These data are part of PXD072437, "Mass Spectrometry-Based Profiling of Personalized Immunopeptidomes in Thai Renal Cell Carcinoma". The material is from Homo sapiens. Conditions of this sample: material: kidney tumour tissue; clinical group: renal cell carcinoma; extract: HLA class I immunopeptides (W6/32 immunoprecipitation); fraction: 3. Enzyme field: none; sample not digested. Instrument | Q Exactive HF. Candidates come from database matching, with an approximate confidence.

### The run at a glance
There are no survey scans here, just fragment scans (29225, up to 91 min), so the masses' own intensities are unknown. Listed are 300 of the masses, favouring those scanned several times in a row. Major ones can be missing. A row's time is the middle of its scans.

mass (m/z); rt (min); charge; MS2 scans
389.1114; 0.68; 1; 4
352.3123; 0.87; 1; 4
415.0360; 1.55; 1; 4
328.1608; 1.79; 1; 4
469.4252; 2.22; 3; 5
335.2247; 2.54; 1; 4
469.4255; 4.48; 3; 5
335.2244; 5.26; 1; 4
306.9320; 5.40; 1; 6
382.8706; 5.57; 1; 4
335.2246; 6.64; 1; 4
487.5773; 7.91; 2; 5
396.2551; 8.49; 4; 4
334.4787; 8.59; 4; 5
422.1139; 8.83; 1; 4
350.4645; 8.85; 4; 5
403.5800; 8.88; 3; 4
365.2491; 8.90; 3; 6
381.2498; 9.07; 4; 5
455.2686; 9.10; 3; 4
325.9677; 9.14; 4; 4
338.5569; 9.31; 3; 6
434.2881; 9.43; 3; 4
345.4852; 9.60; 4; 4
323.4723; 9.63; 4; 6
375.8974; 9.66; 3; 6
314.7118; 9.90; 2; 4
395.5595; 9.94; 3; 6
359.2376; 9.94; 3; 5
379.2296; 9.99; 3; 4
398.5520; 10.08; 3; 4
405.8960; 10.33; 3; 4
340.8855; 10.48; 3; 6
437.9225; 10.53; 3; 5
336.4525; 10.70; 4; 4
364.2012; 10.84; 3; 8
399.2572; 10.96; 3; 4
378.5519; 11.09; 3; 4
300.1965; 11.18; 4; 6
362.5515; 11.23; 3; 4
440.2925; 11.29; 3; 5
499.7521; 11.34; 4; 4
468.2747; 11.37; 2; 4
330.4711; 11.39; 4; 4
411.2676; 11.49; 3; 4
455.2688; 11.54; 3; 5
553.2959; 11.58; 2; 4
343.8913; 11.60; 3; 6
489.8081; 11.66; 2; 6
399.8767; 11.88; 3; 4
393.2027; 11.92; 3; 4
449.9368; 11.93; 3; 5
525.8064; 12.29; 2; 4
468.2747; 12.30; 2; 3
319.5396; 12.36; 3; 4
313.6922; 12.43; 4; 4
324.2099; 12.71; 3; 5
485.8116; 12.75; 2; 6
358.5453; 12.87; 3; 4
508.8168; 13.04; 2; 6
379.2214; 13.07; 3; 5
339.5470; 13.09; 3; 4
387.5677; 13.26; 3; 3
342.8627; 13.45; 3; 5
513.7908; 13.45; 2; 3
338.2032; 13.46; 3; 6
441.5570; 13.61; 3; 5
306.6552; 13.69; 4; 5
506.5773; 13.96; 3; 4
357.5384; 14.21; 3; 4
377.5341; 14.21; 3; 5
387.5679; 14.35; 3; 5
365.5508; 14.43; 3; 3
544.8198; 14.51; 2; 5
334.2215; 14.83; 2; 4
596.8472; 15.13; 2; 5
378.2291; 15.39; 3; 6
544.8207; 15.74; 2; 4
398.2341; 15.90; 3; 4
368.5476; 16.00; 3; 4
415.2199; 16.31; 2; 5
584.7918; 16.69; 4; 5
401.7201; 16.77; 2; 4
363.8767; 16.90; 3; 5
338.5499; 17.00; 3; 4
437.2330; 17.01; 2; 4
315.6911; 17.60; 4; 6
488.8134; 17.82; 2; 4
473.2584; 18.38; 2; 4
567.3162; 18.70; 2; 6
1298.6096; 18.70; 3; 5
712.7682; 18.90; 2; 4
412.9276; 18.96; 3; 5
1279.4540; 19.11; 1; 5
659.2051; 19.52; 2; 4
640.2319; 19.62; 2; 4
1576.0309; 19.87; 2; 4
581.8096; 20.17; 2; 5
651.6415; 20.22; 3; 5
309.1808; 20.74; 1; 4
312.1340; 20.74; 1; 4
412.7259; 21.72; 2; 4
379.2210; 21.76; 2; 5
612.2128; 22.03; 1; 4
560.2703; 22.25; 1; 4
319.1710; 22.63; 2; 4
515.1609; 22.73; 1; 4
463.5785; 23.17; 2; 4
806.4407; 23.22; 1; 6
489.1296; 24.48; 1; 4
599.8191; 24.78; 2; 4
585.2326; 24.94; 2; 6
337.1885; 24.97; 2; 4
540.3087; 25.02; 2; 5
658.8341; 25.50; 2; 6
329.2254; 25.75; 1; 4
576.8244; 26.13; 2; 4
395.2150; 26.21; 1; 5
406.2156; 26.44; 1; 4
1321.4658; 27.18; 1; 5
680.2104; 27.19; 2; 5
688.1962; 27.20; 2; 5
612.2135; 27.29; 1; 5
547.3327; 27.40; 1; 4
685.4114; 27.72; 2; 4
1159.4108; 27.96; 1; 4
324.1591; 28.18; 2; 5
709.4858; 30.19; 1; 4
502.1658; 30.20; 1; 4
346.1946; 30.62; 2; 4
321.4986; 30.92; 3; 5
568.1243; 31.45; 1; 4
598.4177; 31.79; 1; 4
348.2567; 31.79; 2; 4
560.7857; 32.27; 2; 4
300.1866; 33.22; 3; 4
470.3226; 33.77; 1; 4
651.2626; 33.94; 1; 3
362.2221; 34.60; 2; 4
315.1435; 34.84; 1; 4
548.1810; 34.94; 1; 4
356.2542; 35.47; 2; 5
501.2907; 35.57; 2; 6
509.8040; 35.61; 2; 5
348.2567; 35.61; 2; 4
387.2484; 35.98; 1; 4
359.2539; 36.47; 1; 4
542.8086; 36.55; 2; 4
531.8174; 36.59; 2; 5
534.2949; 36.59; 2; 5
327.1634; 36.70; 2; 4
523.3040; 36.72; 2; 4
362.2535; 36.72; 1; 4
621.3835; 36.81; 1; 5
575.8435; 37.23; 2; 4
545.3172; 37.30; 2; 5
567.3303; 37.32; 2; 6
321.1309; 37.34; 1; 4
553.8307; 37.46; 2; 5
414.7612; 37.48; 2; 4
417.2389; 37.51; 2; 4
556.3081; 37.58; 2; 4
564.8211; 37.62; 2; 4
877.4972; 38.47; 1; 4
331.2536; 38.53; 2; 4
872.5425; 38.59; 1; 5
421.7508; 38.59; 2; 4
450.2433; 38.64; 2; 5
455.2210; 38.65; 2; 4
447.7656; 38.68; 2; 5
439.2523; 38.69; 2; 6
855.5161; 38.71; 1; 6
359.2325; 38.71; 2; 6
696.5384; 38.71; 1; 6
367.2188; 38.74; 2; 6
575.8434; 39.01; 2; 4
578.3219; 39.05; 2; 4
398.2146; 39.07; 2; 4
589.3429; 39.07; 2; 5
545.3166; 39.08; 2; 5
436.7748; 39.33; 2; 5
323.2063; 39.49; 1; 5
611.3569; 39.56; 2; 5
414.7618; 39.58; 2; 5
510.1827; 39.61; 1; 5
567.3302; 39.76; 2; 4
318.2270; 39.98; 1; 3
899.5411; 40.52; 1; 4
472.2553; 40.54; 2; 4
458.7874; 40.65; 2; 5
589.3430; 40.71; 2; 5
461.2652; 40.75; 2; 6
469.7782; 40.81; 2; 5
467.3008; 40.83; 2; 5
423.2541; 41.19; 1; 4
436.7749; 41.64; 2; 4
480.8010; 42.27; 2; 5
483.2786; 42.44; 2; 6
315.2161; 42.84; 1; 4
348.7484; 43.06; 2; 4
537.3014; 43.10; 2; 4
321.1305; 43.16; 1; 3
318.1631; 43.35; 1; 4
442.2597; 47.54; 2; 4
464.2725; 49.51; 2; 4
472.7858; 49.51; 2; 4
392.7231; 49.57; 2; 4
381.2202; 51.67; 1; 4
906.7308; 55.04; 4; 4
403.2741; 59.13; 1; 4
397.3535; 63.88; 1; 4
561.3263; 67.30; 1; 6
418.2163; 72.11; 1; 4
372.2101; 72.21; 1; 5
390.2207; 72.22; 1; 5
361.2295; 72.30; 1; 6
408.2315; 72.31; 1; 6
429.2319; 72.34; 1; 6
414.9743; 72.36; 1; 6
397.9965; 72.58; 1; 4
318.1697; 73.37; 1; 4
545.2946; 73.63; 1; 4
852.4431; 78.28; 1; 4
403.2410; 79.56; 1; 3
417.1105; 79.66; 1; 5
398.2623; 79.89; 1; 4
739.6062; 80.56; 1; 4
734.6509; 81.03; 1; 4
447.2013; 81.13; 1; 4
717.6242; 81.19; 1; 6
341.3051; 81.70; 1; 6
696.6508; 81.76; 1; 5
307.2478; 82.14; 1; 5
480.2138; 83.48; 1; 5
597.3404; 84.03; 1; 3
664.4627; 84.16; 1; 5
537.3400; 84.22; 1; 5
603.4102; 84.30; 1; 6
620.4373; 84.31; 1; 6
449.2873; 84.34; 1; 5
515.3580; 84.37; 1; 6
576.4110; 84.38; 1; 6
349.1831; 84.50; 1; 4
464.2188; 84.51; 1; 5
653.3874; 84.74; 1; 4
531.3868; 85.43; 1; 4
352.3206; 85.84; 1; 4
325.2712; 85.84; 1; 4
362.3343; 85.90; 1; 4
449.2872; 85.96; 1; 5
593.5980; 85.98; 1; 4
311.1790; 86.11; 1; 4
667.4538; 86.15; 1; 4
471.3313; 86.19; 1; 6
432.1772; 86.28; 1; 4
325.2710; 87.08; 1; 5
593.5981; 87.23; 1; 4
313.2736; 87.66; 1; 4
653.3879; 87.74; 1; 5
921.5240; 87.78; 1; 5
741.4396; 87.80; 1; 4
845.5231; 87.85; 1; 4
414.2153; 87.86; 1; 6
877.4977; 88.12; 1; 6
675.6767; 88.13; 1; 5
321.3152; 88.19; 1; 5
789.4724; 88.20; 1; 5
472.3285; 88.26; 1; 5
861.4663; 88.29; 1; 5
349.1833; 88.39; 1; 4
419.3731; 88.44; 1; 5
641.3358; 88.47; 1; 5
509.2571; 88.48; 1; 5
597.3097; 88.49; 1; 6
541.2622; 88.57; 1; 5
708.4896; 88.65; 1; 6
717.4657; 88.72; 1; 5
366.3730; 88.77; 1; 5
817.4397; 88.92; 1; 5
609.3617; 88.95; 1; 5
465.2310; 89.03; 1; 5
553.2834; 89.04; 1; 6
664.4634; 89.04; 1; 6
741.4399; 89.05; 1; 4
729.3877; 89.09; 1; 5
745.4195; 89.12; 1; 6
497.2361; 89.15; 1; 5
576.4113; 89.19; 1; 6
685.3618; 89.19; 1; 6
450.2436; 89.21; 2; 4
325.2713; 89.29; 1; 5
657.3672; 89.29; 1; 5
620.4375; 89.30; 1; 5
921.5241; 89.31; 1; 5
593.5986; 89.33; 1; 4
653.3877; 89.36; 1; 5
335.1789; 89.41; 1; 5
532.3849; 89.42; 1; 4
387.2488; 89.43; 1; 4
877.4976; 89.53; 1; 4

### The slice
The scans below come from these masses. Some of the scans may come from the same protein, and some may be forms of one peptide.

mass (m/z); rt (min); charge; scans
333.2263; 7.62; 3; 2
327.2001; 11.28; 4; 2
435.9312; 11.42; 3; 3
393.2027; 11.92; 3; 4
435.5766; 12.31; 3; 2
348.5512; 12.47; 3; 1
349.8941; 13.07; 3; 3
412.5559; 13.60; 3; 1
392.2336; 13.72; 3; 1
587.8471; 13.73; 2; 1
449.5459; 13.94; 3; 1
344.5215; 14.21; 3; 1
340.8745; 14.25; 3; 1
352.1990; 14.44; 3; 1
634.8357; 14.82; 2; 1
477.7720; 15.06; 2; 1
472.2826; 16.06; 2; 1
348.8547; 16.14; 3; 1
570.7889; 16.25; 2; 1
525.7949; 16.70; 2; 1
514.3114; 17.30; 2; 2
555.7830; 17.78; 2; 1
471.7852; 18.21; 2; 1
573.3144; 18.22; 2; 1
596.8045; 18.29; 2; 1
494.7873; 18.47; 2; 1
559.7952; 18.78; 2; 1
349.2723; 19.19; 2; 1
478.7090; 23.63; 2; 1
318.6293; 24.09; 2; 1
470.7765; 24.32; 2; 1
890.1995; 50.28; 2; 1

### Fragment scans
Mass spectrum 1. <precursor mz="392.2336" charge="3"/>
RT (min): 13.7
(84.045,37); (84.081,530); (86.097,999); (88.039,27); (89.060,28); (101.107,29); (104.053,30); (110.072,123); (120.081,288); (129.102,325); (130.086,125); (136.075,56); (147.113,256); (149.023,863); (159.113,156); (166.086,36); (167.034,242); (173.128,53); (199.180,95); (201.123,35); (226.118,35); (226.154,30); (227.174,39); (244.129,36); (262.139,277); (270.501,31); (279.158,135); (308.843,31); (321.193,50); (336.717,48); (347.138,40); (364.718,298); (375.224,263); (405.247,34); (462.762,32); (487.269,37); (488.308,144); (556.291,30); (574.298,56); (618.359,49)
Plausible peptides:
  KVMAGSLLLDK 99%
Source protein: Cytoplasmic FMR1-interacting protein 1 (CYFIP1, Q7L576)
Assigned peaks: 84.081 = imm(K-NH3) | 86.097 = imm(L/I) | 88.039 = imm(D) | 101.107 = a1 | 104.053 = imm(M) | 129.102 = y1-H2O | 130.086 = y1-NH3 | 147.113 = y1 | 173.128 = int. SL-CO | 199.180 = int. LL-CO | 201.123 = int. SL | 227.174 = int. LL | 244.129 = y2-H2O | 262.139 = y2 | 347.138 = int. MAGS | 375.224 = y3 | 487.269 = b5 | 488.308 = y4 | 556.291 = b6-H2O | 574.298 = b6

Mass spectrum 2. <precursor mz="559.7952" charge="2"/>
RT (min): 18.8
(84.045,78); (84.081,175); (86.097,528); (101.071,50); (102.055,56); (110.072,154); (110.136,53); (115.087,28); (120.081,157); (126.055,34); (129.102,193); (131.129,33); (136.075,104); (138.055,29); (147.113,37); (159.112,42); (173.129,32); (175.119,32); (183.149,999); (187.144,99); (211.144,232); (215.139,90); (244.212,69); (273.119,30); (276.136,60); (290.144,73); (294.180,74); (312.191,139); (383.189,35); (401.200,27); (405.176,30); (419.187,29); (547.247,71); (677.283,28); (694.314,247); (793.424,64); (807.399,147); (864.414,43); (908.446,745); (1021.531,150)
Plausible peptides:
  PITIFQERD 99%
Source protein: Glyceraldehyde-3-phosphate dehydrogenase (GAPDH, P04406)
Assigned peaks: 84.045 = imm(E-H2O) | 86.097 = imm(L/I) | 101.071 = imm(Q) | 102.055 = imm(E) | 120.081 = imm(F) | 183.149 = a2 | 187.144 = int. IT-CO | 211.144 = b2 | 215.139 = int. IT | 273.119 = y2-NH3 | 276.136 = int. FQ | 290.144 = y2 | 294.180 = b3-H2O | 312.191 = b3 | 405.176 = int. FQE | 419.187 = y3 | 547.247 = y4 | 677.283 = y5-NH3 | 694.314 = y5 | 807.399 = y6 | 908.446 = y7 | 1021.531 = y8

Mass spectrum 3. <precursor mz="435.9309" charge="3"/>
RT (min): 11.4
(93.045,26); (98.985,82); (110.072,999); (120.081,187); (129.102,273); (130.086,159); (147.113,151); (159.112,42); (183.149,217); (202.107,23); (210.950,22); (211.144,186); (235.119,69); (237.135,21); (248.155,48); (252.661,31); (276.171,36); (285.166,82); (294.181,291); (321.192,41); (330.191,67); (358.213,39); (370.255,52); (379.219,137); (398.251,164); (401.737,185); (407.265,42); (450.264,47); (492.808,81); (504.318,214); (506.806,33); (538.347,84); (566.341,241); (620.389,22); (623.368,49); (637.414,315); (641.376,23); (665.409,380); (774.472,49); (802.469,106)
Plausible peptides:
  RQLPAVHPIFK 99%
Source protein: Polyunsaturated fatty acid 5-lipoxygenase (ALOX5, P09917)
Assigned peaks: 110.072 = imm(H) | 120.081 = imm(F) | 129.102 = y1-H2O | 130.086 = y1-NH3 | 147.113 = y1 | 183.149 = int. LP-CO | 211.144 = int. LP | 235.119 = int. HP | 237.135 = int. VH | 248.155 = b4++ | 252.661 = y4++ | 276.171 = y2-H2O | 285.166 = b2 | 294.181 = y2 | 321.192 = y5++ | 358.213 = int. PIF | 370.255 = a3 | 398.251 = b3 | 401.737 = b7++ | 407.265 = y3 | 450.264 = b8++ | 504.318 = y4 | 506.806 = b9++ | 538.347 = a5 | 566.341 = b5 | 637.414 = a6 | 641.376 = y5 | 665.409 = b6 | 774.472 = a7 | 802.469 = b7

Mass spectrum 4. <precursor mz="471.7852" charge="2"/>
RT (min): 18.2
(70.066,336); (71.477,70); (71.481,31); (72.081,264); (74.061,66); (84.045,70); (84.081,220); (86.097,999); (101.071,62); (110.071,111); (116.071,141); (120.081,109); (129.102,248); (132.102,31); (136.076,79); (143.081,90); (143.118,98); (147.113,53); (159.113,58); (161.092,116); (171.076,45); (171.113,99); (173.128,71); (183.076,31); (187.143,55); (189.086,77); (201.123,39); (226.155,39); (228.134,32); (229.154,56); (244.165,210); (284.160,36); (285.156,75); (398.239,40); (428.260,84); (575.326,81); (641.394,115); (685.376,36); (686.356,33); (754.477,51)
Plausible peptides:
  STLGINLPK 99%
Source protein: Leucine-rich repeat-containing protein 23 (LRRC23, Q53EV4)
Assigned peaks: 70.066 = imm(P) | 74.061 = imm(T) | 84.081 = imm(K-NH3) | 86.097 = imm(L/I) | 129.102 = y1-H2O | 143.118 = int. LG-CO | 147.113 = y1 | 161.092 = a2 | 171.076 = b2-H2O | 171.113 = int. LG | 189.086 = b2 | 226.155 = y2-H2O | 228.134 = int. IN | 244.165 = y2 | 284.160 = b3-H2O | 285.156 = int. GIN | 398.239 = int. LGIN | 428.260 = y8++ | 641.394 = y6 | 754.477 = y7

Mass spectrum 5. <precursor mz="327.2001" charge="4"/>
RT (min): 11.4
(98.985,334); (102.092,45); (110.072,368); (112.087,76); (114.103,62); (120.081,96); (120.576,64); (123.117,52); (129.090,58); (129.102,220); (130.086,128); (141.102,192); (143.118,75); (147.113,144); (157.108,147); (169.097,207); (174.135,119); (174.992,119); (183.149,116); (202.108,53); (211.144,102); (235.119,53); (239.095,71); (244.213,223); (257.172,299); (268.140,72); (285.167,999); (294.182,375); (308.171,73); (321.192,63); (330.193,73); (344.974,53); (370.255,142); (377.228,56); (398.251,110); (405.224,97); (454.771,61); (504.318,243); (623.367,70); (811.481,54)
The same neutral mass as scan 3, at another charge and at about the same time. The peaks in common include that scan's b2, b3, y1, y2, y4 and y5++.
Plausible peptides:
  RQLPAVHPIFK 99%
Source protein: Polyunsaturated fatty acid 5-lipoxygenase (ALOX5, P09917)
Assigned peaks: 110.072 = imm(H) | 112.087 = imm(R-NH3) | 120.081 = imm(F) | 129.102 = y1-H2O | 130.086 = y1-NH3 | 141.102 = int. PA-CO | 147.113 = y1 | 169.097 = int. PA | 183.149 = int. LP-CO | 211.144 = int. LP | 235.119 = int. HP | 257.172 = a2 | 268.140 = b2-NH3 | 285.167 = b2 | 294.182 = y2 | 308.171 = int. AVH | 321.192 = y5++ | 370.255 = a3 | 398.251 = b3 | 405.224 = int. PAVH | 454.771 = y8++ | 504.318 = y4 | 811.481 = y7

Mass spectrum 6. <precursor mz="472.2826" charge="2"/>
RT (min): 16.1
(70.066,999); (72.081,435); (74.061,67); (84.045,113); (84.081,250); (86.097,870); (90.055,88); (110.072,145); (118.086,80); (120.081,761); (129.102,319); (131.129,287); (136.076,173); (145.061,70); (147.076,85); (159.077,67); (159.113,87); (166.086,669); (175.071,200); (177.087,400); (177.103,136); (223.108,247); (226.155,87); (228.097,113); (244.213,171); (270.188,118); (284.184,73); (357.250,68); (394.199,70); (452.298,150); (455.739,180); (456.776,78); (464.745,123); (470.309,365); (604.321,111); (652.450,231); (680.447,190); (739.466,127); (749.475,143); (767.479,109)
Plausible peptides:
  RLIAVADSV 35%
  something unlisted 65%
Source protein: E3 ubiquitin-protein ligase RNF213 (RNF213, Q63HN8), if the peptide is right
Assigned peaks: 72.081 = imm(V) | 86.097 = imm(L/I) | 118.086 = y1 | 270.188 = b2

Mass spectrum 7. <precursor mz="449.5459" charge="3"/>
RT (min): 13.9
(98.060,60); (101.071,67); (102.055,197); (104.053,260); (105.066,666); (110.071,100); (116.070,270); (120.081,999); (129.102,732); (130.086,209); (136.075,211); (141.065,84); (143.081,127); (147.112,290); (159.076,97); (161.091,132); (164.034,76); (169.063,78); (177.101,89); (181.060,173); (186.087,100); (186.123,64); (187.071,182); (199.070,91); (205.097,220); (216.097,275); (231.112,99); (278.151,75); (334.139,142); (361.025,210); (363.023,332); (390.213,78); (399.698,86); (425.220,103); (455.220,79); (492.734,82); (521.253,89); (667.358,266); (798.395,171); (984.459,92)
Plausible peptides:
  SQFGEMGGKFMK 99%
Source protein: Eukaryotic translation initiation factor 4 gamma 2 (EIF4G2, P78344)
Assigned peaks: 101.071 = imm(Q) | 102.055 = imm(E) | 104.053 = imm(M) | 120.081 = imm(F) | 129.102 = y1-H2O | 130.086 = y1-NH3 | 147.112 = y1 | 199.070 = b2-NH3 | 216.097 = b2 | 278.151 = y2 | 334.139 = int. FGE | 390.213 = int. GGKF | 399.698 = y7++ | 425.220 = y3 | 455.220 = y8-H2O++ | 492.734 = y9++ | 667.358 = y6 | 798.395 = y7 | 984.459 = y9

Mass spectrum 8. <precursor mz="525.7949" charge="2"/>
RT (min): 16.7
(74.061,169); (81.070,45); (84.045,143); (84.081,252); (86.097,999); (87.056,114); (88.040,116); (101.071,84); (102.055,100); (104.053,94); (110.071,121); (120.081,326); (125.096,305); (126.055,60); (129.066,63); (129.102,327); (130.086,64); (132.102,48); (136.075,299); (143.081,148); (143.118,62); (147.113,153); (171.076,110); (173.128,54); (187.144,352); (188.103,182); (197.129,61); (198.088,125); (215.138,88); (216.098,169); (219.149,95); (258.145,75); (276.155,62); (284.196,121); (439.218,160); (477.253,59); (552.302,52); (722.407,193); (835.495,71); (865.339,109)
Plausible peptides:
  NTIGLIYEK 99%
Source protein: Serine/threonine-protein kinase TBK1 (TBK1, Q9UHD2)
Assigned peaks: 74.061 = imm(T) | 84.045 = imm(E-H2O) | 84.081 = imm(K-NH3) | 86.097 = imm(L/I) | 87.056 = a1 | 102.055 = imm(E) | 129.102 = y1-H2O | 130.086 = y1-NH3 | 136.075 = imm(Y) | 147.113 = y1 | 187.144 = int. TI-CO | 188.103 = a2 | 197.129 = int. TI-H2O | 198.088 = b2-H2O | 215.138 = int. TI | 216.098 = b2 | 258.145 = y2-H2O | 276.155 = y2 | 284.196 = int. IGL | 439.218 = y3 | 552.302 = y4 | 722.407 = y6 | 835.495 = y7

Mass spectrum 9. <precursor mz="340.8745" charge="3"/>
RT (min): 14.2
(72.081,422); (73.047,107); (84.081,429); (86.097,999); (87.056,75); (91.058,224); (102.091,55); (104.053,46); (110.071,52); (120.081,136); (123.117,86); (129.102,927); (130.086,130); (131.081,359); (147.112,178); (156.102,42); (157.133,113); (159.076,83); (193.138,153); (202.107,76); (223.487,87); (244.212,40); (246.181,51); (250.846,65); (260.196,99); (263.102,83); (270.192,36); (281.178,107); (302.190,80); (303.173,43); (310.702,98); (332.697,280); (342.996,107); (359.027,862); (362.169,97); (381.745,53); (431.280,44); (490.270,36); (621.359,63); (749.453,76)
Plausible peptides:
  SAIKDFVLK 99%
Source protein: Protein disulfide-isomerase A4 (PDIA4, P13667)
Assigned peaks: 72.081 = imm(V) | 84.081 = imm(K-NH3) | 86.097 = imm(L/I) | 120.081 = imm(F) | 129.102 = y1-H2O | 130.086 = y1-NH3 | 131.081 = a2 | 147.112 = y1 | 159.076 = b2 | 260.196 = y2 | 362.169 = int. DFV | 621.359 = y5 | 749.453 = y6

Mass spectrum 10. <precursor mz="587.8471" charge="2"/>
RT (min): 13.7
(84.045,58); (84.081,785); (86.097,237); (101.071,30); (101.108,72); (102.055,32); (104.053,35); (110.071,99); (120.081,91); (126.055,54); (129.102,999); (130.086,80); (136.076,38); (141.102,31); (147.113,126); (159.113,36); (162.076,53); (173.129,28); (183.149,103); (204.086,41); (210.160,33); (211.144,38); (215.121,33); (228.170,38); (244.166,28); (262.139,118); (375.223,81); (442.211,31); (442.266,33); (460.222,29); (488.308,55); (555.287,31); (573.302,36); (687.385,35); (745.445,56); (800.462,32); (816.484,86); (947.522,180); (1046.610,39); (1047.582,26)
The same neutral mass as scan 1, at another charge and at about the same time. Recurring here: that scan's y1, y2, y3 and y4.
Plausible peptides:
  KVMAGSLLLDK 99%
Source protein: Cytoplasmic FMR1-interacting protein 1 (CYFIP1, Q7L576)
Assigned peaks: 84.081 = imm(K-NH3) | 86.097 = imm(L/I) | 101.108 = a1 | 104.053 = imm(M) | 129.102 = y1-H2O | 130.086 = y1-NH3 | 147.113 = y1 | 210.160 = b2-H2O | 211.144 = b2-NH3 | 228.170 = b2 | 262.139 = y2 | 375.223 = y3 | 488.308 = y4 | 687.385 = b7 | 745.445 = y7 | 800.462 = b8 | 816.484 = y8 | 947.522 = y9

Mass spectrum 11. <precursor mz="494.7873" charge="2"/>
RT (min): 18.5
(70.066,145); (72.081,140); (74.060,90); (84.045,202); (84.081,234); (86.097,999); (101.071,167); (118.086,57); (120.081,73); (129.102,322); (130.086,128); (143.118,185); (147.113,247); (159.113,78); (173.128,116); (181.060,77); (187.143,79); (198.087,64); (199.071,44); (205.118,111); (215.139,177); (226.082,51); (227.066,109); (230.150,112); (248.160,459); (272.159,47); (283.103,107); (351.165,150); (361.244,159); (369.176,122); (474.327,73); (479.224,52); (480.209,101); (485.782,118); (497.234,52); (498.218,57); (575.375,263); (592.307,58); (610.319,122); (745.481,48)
Plausible peptides:
  QDGITLITK 99%
Source protein: X-ray repair cross-complementing protein 5 (XRCC5, P13010)
Assigned peaks: 74.060 = imm(T) | 84.045 = imm(Q-NH3) | 84.081 = imm(K-NH3) | 86.097 = imm(L/I) | 101.071 = a1 | 129.102 = y1-H2O | 130.086 = y1-NH3 | 147.113 = y1 | 187.143 = int. IT-CO | 215.139 = int. IT | 226.082 = b2-H2O | 227.066 = b2-NH3 | 230.150 = y2-H2O | 248.160 = y2 | 272.159 = int. GIT | 283.103 = b3-H2O | 361.244 = y3 | 474.327 = y4 | 485.782 = precursor-H2O++ | 497.234 = b5-H2O | 498.218 = b5-NH3 | 575.375 = y5 | 610.319 = b6-H2O | 745.481 = y7

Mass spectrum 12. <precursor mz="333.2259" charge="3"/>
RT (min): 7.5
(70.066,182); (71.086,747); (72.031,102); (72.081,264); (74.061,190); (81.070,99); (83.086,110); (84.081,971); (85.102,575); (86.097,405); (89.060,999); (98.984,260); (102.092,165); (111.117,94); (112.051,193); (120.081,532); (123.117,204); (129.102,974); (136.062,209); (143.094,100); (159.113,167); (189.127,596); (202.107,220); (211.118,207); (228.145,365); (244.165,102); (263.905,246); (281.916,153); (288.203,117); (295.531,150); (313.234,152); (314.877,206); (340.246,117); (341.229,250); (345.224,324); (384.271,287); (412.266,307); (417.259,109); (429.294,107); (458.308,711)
Plausible peptides:
  ARIAKGLRL 99%
Source protein: Large ribosomal subunit protein eL29 (RPL29, P47914)
Assigned peaks: 84.081 = imm(K-NH3) | 86.097 = imm(L/I) | 211.118 = b2-NH3 | 228.145 = b2 | 288.203 = y2 | 313.234 = a3 | 341.229 = b3 | 384.271 = a4 | 412.266 = b4 | 458.308 = y4

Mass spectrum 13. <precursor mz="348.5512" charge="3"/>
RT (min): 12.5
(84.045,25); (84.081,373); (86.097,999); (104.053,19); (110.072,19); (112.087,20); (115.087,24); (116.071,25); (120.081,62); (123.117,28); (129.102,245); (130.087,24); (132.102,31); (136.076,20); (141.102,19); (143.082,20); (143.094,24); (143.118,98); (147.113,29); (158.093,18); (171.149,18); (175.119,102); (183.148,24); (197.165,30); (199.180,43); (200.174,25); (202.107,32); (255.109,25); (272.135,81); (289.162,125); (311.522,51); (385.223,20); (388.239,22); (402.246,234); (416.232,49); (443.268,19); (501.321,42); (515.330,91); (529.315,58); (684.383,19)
Plausible peptides:
  KVMGILINR 99%
Source protein: Serine/threonine-protein phosphatase 6 regulatory subunit 1 (PPP6R1, Q9UPN7)
Assigned peaks: 84.081 = imm(K-NH3) | 86.097 = imm(L/I) | 104.053 = imm(M) | 112.087 = imm(R-NH3) | 158.093 = y1-NH3 | 175.119 = y1 | 200.174 = a2 | 272.135 = y2-NH3 | 289.162 = y2 | 385.223 = y3-NH3 | 388.239 = a4 | 402.246 = y3 | 416.232 = b4 | 501.321 = a5 | 515.330 = y4 | 529.315 = b5

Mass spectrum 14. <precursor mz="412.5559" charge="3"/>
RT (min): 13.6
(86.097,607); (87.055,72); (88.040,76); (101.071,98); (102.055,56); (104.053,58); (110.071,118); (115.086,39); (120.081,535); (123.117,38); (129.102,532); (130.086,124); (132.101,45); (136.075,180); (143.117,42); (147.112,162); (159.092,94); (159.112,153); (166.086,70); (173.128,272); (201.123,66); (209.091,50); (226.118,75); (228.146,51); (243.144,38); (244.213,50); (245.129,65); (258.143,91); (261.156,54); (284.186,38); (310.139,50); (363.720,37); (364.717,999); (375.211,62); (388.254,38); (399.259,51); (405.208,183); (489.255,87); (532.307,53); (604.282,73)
Plausible peptides:
  RAFNDPFIQK 99%
Source protein: Heat shock protein 105 kDa (HSPH1, Q92598)
Assigned peaks: 86.097 = imm(L/I) | 87.055 = imm(N) | 88.040 = imm(D) | 101.071 = imm(Q) | 120.081 = imm(F) | 129.102 = y1-H2O | 130.086 = y1-NH3 | 147.112 = y1 | 228.146 = b2 | 245.129 = b4++ | 258.143 = y2-NH3 | 375.211 = b3 | 388.254 = y3 | 489.255 = b4 | 604.282 = b5

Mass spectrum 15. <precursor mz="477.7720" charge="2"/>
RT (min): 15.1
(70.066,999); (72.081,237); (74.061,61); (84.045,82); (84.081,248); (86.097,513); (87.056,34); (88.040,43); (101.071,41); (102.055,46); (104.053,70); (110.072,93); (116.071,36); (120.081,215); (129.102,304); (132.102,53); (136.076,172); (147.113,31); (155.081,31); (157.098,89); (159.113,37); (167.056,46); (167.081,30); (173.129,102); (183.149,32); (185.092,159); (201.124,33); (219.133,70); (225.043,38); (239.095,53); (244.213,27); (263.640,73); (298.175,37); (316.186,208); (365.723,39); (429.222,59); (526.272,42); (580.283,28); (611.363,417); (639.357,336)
Plausible peptides:
  SRNAPLPSL 99%
Source protein: Myocardin-related transcription factor B (MRTFB, Q9ULH7)
Assigned peaks: 70.066 = imm(P) | 86.097 = imm(L/I) | 87.056 = imm(N) | 132.102 = y1 | 157.098 = int. PS-CO | 167.081 = int. PS-H2O | 185.092 = int. PS | 201.124 = y2-H2O | 219.133 = y2 | 263.640 = b5++ | 298.175 = y3-H2O | 316.186 = y3 | 429.222 = b4 | 526.272 = b5 | 611.363 = a6 | 639.357 = b6

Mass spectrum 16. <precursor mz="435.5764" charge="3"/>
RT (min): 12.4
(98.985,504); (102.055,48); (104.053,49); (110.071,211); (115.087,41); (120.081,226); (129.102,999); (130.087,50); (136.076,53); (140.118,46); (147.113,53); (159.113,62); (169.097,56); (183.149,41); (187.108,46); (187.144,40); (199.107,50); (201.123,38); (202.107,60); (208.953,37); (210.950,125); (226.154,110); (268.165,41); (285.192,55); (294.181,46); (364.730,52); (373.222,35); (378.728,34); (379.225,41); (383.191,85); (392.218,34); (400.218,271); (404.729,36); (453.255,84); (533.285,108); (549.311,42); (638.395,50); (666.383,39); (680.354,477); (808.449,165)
Plausible peptides:
  KGVDPKFLRNM 99%
Source protein: Large ribosomal subunit protein eL29 (RPL29, P47914)
Assigned peaks: 104.053 = imm(M) | 120.081 = imm(F) | 169.097 = b2-NH3 | 268.165 = b3-NH3 | 285.192 = b3 | 373.222 = int. PKF | 383.191 = b4-NH3 | 400.218 = b4 | 404.729 = y6++ | 453.255 = y7++ | 533.285 = y4 | 680.354 = y5 | 808.449 = y6

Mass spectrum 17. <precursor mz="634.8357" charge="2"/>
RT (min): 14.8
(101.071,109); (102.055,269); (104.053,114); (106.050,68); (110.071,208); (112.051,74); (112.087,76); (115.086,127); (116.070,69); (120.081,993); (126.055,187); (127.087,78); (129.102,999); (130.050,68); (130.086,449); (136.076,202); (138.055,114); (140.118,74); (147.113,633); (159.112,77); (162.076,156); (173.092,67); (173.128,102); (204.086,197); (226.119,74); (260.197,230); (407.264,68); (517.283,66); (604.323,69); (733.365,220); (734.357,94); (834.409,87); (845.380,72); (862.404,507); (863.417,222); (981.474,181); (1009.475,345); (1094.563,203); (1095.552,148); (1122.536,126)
Plausible peptides:
  RVFNSEEFLK 99%
Source protein: DENN domain-containing protein 3 (DENND3, A2RUS2)
Assigned peaks: 102.055 = imm(E) | 112.087 = imm(R-NH3) | 120.081 = imm(F) | 129.102 = y1-H2O | 130.086 = y1-NH3 | 147.113 = y1 | 260.197 = y2 | 407.264 = y3 | 517.283 = b4 | 604.323 = b5 | 733.365 = b6 | 834.409 = a7 | 845.380 = b7-NH3 | 862.404 = b7 | 981.474 = a8 | 1009.475 = b8 | 1094.563 = y9-H2O

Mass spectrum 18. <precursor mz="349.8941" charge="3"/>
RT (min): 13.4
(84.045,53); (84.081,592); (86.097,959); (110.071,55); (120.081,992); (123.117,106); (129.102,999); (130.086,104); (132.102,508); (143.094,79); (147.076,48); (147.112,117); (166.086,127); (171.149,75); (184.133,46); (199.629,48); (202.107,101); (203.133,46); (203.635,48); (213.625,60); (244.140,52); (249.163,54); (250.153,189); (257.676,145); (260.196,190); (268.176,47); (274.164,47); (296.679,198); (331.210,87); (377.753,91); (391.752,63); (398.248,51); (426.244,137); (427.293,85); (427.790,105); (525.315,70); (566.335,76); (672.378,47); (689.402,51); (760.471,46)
Plausible peptides:
  KRASVFVKL 85%
  something unlisted 15%
Source protein: Putative protein FAM10A4 (ST13P4, Q8IZP2) (or a close relative)
Assigned peaks: 84.081 = imm(K-NH3) | 86.097 = imm(L/I) | 120.081 = imm(F) | 132.102 = y1 | 213.625 = b4-NH3++ | 260.196 = y2 | 268.176 = b2-NH3 | 426.244 = b4-NH3 | 525.315 = b5-NH3 | 672.378 = b6-NH3 | 689.402 = b6

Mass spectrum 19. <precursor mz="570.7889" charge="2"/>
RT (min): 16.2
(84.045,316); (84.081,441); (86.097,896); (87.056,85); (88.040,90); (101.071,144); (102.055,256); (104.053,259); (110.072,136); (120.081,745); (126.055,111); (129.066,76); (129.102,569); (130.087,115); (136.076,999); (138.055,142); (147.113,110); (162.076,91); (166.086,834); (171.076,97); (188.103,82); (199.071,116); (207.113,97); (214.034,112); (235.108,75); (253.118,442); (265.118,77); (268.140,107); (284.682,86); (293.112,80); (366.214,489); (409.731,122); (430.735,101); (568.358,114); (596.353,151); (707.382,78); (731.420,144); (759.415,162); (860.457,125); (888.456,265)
Plausible peptides:
  (pyro)-QRKSLYESF 99%
Source protein: Negative elongation factor E (NELFE, P18615)
Assigned peaks: 84.045 = a1 | 84.081 = imm(K-NH3) | 86.097 = imm(L/I) | 101.071 = imm(Q) | 102.055 = imm(E) | 120.081 = imm(F) | 136.076 = imm(Y) | 166.086 = y1 | 235.108 = y2-H2O | 253.118 = y2 | 265.118 = int. YE-CO | 268.140 = b2 | 293.112 = int. YE | 568.358 = a5 | 596.353 = b5 | 731.420 = a6 | 759.415 = b6 | 860.457 = a7 | 888.456 = b7

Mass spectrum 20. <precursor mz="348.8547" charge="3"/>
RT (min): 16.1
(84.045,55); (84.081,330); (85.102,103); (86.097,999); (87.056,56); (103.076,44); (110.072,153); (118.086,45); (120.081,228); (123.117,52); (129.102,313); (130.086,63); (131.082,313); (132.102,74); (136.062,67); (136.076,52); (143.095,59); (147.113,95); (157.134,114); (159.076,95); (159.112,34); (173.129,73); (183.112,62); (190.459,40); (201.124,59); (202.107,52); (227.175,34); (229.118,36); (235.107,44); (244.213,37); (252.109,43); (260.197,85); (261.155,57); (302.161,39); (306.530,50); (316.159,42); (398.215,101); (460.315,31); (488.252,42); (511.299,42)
Plausible peptides:
  SALDFLHNK 99%
Source protein: MAP kinase-interacting serine/threonine-protein kinase 2 (MKNK2, Q9HBH9)
Assigned peaks: 84.081 = imm(K-NH3) | 86.097 = imm(L/I) | 87.056 = imm(N) | 110.072 = imm(H) | 120.081 = imm(F) | 129.102 = y1-H2O | 130.086 = y1-NH3 | 131.082 = y2++ | 147.113 = y1 | 159.076 = b2 | 201.124 = int. LD-CO | 229.118 = int. LD | 252.109 = int. HN | 261.155 = y2 | 398.215 = y3 | 511.299 = y4

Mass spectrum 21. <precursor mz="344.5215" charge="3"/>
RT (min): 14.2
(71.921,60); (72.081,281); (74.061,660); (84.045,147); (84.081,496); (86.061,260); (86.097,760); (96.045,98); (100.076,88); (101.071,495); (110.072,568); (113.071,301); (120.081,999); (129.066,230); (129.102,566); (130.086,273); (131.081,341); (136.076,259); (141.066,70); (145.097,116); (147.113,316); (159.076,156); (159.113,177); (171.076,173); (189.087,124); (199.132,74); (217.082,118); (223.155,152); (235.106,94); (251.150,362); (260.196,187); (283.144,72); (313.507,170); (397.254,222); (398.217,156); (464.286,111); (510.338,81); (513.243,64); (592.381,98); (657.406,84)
Plausible peptides:
  GTTDFIHLK 99%
Source protein: Probable JmjC domain-containing histone demethylation protein 2C (JMJD1C, Q15652)
Assigned peaks: 74.061 = y1++ | 84.081 = imm(K-NH3) | 86.097 = imm(L/I) | 110.072 = imm(H) | 120.081 = imm(F) | 129.102 = y1-H2O | 130.086 = y1-NH3 | 131.081 = a2 | 141.066 = b2-H2O | 147.113 = y1 | 159.076 = b2 | 189.087 = int. TD-CO | 199.132 = y3++ | 217.082 = int. TD | 223.155 = int. IH-CO | 251.150 = int. IH | 260.196 = y2 | 397.254 = y3 | 398.217 = int. FIH | 510.338 = y4 | 513.243 = int. DFIH | 657.406 = y5

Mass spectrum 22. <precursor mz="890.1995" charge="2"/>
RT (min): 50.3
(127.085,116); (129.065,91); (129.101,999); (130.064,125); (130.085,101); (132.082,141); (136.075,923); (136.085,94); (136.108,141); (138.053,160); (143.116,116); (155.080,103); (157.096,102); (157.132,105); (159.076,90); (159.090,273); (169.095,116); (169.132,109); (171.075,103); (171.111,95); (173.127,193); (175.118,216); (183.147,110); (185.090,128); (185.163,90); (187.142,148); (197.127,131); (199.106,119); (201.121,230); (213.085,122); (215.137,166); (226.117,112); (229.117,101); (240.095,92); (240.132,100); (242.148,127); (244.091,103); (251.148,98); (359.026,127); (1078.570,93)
Plausible peptides: not identified

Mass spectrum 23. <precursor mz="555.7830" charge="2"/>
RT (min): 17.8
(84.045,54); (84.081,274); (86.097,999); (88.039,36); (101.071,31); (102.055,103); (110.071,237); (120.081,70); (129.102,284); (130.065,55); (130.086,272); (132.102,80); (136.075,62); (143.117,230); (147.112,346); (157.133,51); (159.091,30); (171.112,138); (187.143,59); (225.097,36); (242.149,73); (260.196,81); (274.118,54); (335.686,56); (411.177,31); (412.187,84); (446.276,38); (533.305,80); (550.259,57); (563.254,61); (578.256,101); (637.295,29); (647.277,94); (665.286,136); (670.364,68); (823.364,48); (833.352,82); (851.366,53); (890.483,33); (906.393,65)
Plausible peptides:
  (pyro)-QSLEHSWIK 99%
Source protein: Death-associated protein kinase 3 (DAPK3, O43293)
Assigned peaks: 84.045 = a1 | 84.081 = imm(K-NH3) | 86.097 = imm(L/I) | 101.071 = imm(Q) | 102.055 = imm(E) | 110.071 = imm(H) | 129.102 = y1-H2O | 130.086 = y1-NH3 | 147.112 = y1 | 159.091 = imm(W) | 225.097 = int. HS | 260.196 = y2 | 274.118 = int. SW | 335.686 = y5++ | 411.177 = int. HSW | 446.276 = y3 | 533.305 = y4 | 550.259 = a5 | 578.256 = b5 | 637.295 = a6 | 647.277 = b6-H2O | 665.286 = b6 | 670.364 = y5 | 833.352 = b7-H2O | 851.366 = b7

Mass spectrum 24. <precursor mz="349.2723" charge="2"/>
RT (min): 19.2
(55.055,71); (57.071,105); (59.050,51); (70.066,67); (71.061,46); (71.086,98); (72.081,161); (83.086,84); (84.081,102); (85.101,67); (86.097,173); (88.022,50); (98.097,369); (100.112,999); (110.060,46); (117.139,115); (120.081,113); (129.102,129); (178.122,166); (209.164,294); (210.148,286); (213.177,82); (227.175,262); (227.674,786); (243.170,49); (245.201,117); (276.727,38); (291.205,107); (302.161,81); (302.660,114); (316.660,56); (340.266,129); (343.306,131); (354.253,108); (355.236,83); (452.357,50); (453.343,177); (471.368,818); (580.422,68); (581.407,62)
Plausible peptides: unidentified

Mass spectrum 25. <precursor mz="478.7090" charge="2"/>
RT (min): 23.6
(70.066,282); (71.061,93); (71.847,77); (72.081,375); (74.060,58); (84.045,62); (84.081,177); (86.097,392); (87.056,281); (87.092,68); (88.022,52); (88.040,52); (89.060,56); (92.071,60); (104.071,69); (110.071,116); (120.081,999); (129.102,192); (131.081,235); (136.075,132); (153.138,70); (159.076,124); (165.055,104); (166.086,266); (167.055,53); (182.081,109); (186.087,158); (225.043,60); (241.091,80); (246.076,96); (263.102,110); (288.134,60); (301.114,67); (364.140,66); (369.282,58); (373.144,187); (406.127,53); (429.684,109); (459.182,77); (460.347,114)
Plausible peptides:
  SANADFANF 90%
Source protein: Arf-GAP domain and FG repeat-containing protein 1 (AGFG1, P52594)
Assigned peaks: 87.056 = imm(N) | 88.040 = imm(D) | 120.081 = imm(F) | 131.081 = a2 | 159.076 = b2 | 166.086 = y1 | 263.102 = y2-NH3 | 301.114 = int. NAD | 459.182 = b5

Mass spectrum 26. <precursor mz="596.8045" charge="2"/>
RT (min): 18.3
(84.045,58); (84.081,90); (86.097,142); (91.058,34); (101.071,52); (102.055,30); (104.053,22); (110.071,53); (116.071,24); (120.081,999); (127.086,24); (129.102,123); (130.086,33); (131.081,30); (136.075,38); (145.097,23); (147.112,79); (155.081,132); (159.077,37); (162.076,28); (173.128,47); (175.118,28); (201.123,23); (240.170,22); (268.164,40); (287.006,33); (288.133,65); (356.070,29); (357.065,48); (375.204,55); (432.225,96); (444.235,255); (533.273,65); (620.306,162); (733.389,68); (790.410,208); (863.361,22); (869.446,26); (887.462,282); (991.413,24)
Plausible peptides:
  ASFPGISTGPMK 99%
Source protein: Laminin subunit beta-1 (LAMB1, P07942)
Assigned peaks: 84.081 = imm(K-NH3) | 86.097 = imm(L/I) | 104.053 = imm(M) | 120.081 = imm(F) | 127.086 = int. PG-CO | 129.102 = y1-H2O | 130.086 = y1-NH3 | 131.081 = a2 | 147.112 = y1 | 155.081 = int. PG | 159.077 = b2 | 173.128 = int. IS-CO | 201.123 = int. IS | 268.164 = int. PGI | 288.133 = b3-H2O | 375.204 = y3 | 432.225 = y4 | 444.235 = y9++ | 533.273 = y5 | 620.306 = y6 | 733.389 = y7 | 790.410 = y8 | 869.446 = y9-H2O | 887.462 = y9

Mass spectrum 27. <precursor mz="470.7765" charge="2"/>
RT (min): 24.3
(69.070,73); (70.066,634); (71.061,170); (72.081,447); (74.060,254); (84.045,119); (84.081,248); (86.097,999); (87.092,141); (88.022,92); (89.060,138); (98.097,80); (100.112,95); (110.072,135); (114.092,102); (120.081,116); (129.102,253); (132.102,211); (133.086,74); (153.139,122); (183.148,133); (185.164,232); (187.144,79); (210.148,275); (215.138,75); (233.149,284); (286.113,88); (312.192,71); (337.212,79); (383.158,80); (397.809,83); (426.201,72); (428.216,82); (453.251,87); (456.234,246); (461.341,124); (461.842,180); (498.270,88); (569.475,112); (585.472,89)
Plausible peptides:
  VINGNPITI 90%
Source protein: Glyceraldehyde-3-phosphate dehydrogenase (GAPDH, P04406)
Assigned peaks: 70.066 = imm(P) | 72.081 = imm(V) | 74.060 = imm(T) | 86.097 = imm(L/I) | 114.092 = y1-H2O | 132.102 = y1 | 185.164 = a2 | 215.138 = y2-H2O | 233.149 = y2 | 286.113 = int. NGN | 312.192 = int. PIT | 498.270 = b5

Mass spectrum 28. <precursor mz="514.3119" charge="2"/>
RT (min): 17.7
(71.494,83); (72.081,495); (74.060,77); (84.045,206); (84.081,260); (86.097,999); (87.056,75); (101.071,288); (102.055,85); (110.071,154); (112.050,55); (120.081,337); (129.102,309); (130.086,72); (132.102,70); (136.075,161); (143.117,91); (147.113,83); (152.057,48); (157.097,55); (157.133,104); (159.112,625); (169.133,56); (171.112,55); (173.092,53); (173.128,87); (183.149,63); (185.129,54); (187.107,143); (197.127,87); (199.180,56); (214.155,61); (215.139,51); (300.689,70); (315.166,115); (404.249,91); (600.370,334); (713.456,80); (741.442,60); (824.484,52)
Plausible peptides:
  SVQLPVGSLK 99%
Source protein: Myocardin-related transcription factor B (MRTFB, Q9ULH7)
Assigned peaks: 72.081 = imm(V) | 84.045 = imm(Q-NH3) | 84.081 = imm(K-NH3) | 86.097 = imm(L/I) | 101.071 = imm(Q) | 129.102 = y1-H2O | 130.086 = y1-NH3 | 147.113 = y1 | 157.097 = int. VG | 159.112 = a2 | 169.133 = int. PV-CO | 187.107 = b2 | 197.127 = int. PV | 300.689 = y6++ | 315.166 = b3 | 404.249 = y4 | 600.370 = y6 | 713.456 = y7 | 824.484 = y8-NH3

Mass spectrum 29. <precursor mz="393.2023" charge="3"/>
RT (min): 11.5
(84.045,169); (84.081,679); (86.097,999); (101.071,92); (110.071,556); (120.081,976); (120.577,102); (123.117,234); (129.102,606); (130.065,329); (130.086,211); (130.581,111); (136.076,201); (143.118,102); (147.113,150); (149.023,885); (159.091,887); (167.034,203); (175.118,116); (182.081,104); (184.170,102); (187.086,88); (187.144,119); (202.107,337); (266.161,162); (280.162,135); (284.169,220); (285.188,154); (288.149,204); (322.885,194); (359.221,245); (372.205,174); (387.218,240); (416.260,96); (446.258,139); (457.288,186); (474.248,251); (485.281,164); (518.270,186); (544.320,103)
Plausible peptides:
  RMVSWSFHK 99%
Source protein: Fibrinogen beta chain (FGB, P02675)
Assigned peaks: 84.081 = imm(K-NH3) | 110.071 = imm(H) | 120.081 = imm(F) | 129.102 = y1-H2O | 130.086 = y1-NH3 | 147.113 = y1 | 159.091 = imm(W) | 266.161 = y2-H2O | 284.169 = y2 | 288.149 = b2 | 359.221 = a3 | 387.218 = b3 | 474.248 = b4 | 518.270 = y4

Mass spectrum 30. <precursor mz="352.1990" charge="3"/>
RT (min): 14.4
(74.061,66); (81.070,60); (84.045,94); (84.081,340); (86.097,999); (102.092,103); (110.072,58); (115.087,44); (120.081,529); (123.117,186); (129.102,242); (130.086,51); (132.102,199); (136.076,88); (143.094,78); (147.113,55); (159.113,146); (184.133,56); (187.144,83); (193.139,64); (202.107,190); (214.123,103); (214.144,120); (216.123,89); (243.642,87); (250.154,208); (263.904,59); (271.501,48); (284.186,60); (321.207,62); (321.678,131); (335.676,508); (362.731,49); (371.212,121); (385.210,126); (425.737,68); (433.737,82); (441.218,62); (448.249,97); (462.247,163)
Plausible peptides:
  RRMPEVPGL 99%
Source protein: Vacuolar protein sorting-associated protein 16 homolog (VPS16, Q9H269)
Assigned peaks: 84.045 = imm(E-H2O) | 86.097 = imm(L/I) | 132.102 = y1 | 335.676 = b5++ | 385.210 = b6++ | 433.737 = b7++ | 462.247 = b8++

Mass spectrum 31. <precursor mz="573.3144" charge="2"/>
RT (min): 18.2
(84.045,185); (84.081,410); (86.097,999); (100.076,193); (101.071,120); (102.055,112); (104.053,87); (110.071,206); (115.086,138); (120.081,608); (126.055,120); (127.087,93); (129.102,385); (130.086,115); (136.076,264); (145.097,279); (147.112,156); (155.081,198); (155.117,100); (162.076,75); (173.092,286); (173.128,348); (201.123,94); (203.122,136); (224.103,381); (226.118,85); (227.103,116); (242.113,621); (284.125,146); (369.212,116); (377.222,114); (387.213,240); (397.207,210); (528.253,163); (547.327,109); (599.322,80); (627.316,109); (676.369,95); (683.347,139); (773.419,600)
Plausible peptides:
  ATSLPEGIMVK 99%
Source protein: (E3-independent) E2 ubiquitin-conjugating enzyme (UBE2O, Q9C0C9)
Assigned peaks: 84.045 = imm(E-H2O) | 84.081 = imm(K-NH3) | 86.097 = imm(L/I) | 102.055 = imm(E) | 104.053 = imm(M) | 129.102 = y1-H2O | 130.086 = y1-NH3 | 145.097 = a2 | 147.112 = y1 | 155.081 = b2-H2O | 173.092 = b2 | 173.128 = int. SL-CO | 201.123 = int. SL | 227.103 = int. PE | 242.113 = b3-H2O | 284.125 = int. PEG | 377.222 = y3 | 387.213 = y7++ | 397.207 = int. LPEG | 547.327 = y5 | 627.316 = int. PEGIMV | 676.369 = y6 | 773.419 = y7

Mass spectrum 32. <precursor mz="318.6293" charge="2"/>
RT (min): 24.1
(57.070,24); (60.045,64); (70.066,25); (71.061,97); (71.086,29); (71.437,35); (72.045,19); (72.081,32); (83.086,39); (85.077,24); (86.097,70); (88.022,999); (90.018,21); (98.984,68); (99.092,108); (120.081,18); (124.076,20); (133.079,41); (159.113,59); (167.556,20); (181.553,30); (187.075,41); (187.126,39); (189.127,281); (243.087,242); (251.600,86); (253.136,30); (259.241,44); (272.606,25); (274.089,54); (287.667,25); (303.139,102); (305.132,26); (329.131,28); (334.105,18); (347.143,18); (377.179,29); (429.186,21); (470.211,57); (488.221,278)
Plausible peptides: no reliable match

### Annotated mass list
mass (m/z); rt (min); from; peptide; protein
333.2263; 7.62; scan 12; ARIAKGLRL; RPL29
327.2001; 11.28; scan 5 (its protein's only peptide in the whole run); RQLPAVHPIFK; ALOX5 (rests on one peptide)
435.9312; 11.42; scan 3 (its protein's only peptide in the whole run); RQLPAVHPIFK; ALOX5 (rests on one peptide)
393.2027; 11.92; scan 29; RMVSWSFHK; FGB
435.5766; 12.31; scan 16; KGVDPKFLRNM; RPL29
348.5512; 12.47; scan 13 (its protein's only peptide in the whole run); KVMGILINR; PPP6R1 (rests on one peptide)
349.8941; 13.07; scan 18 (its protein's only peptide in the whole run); KRASVFVKL; ST13P4 (or a close relative) (rests on one peptide)
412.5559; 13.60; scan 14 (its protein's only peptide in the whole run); RAFNDPFIQK; HSPH1 (rests on one peptide)
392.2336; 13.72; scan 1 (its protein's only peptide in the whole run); KVMAGSLLLDK; CYFIP1 (rests on one peptide)
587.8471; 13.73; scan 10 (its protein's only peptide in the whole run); KVMAGSLLLDK; CYFIP1 (rests on one peptide)
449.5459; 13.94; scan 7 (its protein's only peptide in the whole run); SQFGEMGGKFMK; EIF4G2 (rests on one peptide)
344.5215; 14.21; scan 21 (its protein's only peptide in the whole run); GTTDFIHLK; JMJD1C (rests on one peptide)
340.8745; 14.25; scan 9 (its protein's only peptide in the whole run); SAIKDFVLK; PDIA4 (rests on one peptide)
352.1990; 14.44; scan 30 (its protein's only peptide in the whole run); RRMPEVPGL; VPS16 (rests on one peptide)
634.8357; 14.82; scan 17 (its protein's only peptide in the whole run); RVFNSEEFLK; DENND3 (rests on one peptide)
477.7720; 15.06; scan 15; SRNAPLPSL; MRTFB
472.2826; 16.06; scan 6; RLIAVADSV (only a guess); RNF213, if the peptide is right
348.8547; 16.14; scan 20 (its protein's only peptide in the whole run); SALDFLHNK; MKNK2 (rests on one peptide)
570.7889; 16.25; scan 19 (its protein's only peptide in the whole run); (pyro)-QRKSLYESF; NELFE (rests on one peptide)
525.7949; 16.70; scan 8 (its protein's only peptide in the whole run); NTIGLIYEK; TBK1 (rests on one peptide)
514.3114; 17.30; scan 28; SVQLPVGSLK; MRTFB
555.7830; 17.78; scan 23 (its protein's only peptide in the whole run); (pyro)-QSLEHSWIK; DAPK3 (rests on one peptide)
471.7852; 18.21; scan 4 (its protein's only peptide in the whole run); STLGINLPK; LRRC23 (rests on one peptide)
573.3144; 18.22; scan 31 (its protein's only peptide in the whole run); ATSLPEGIMVK; UBE2O (rests on one peptide)
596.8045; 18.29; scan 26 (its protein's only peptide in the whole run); ASFPGISTGPMK; LAMB1 (rests on one peptide)
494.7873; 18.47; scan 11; QDGITLITK; XRCC5
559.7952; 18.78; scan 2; PITIFQERD; GAPDH
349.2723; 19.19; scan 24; unassigned; -
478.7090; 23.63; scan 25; SANADFANF; AGFG1
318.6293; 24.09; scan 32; unassigned; -
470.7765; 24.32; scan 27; VINGNPITI; GAPDH
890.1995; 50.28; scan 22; unassigned; -

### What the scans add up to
- Scans 2 and 27: 2 peptides of Glyceraldehyde-3-phosphate dehydrogenase (GAPDH, P04406). These scans cover residues 68-81 of its 335 residues.
- Scans 12 and 16: 2 peptides of Large ribosomal subunit protein eL29 (RPL29, P47914). These scans cover residues 33-43 and 110-118 of its 159 residues.
- Scans 15 and 28: 2 peptides of Myocardin-related transcription factor B (MRTFB, Q9ULH7). These scans cover residues 727-736 and 827-835 of its 1088 residues.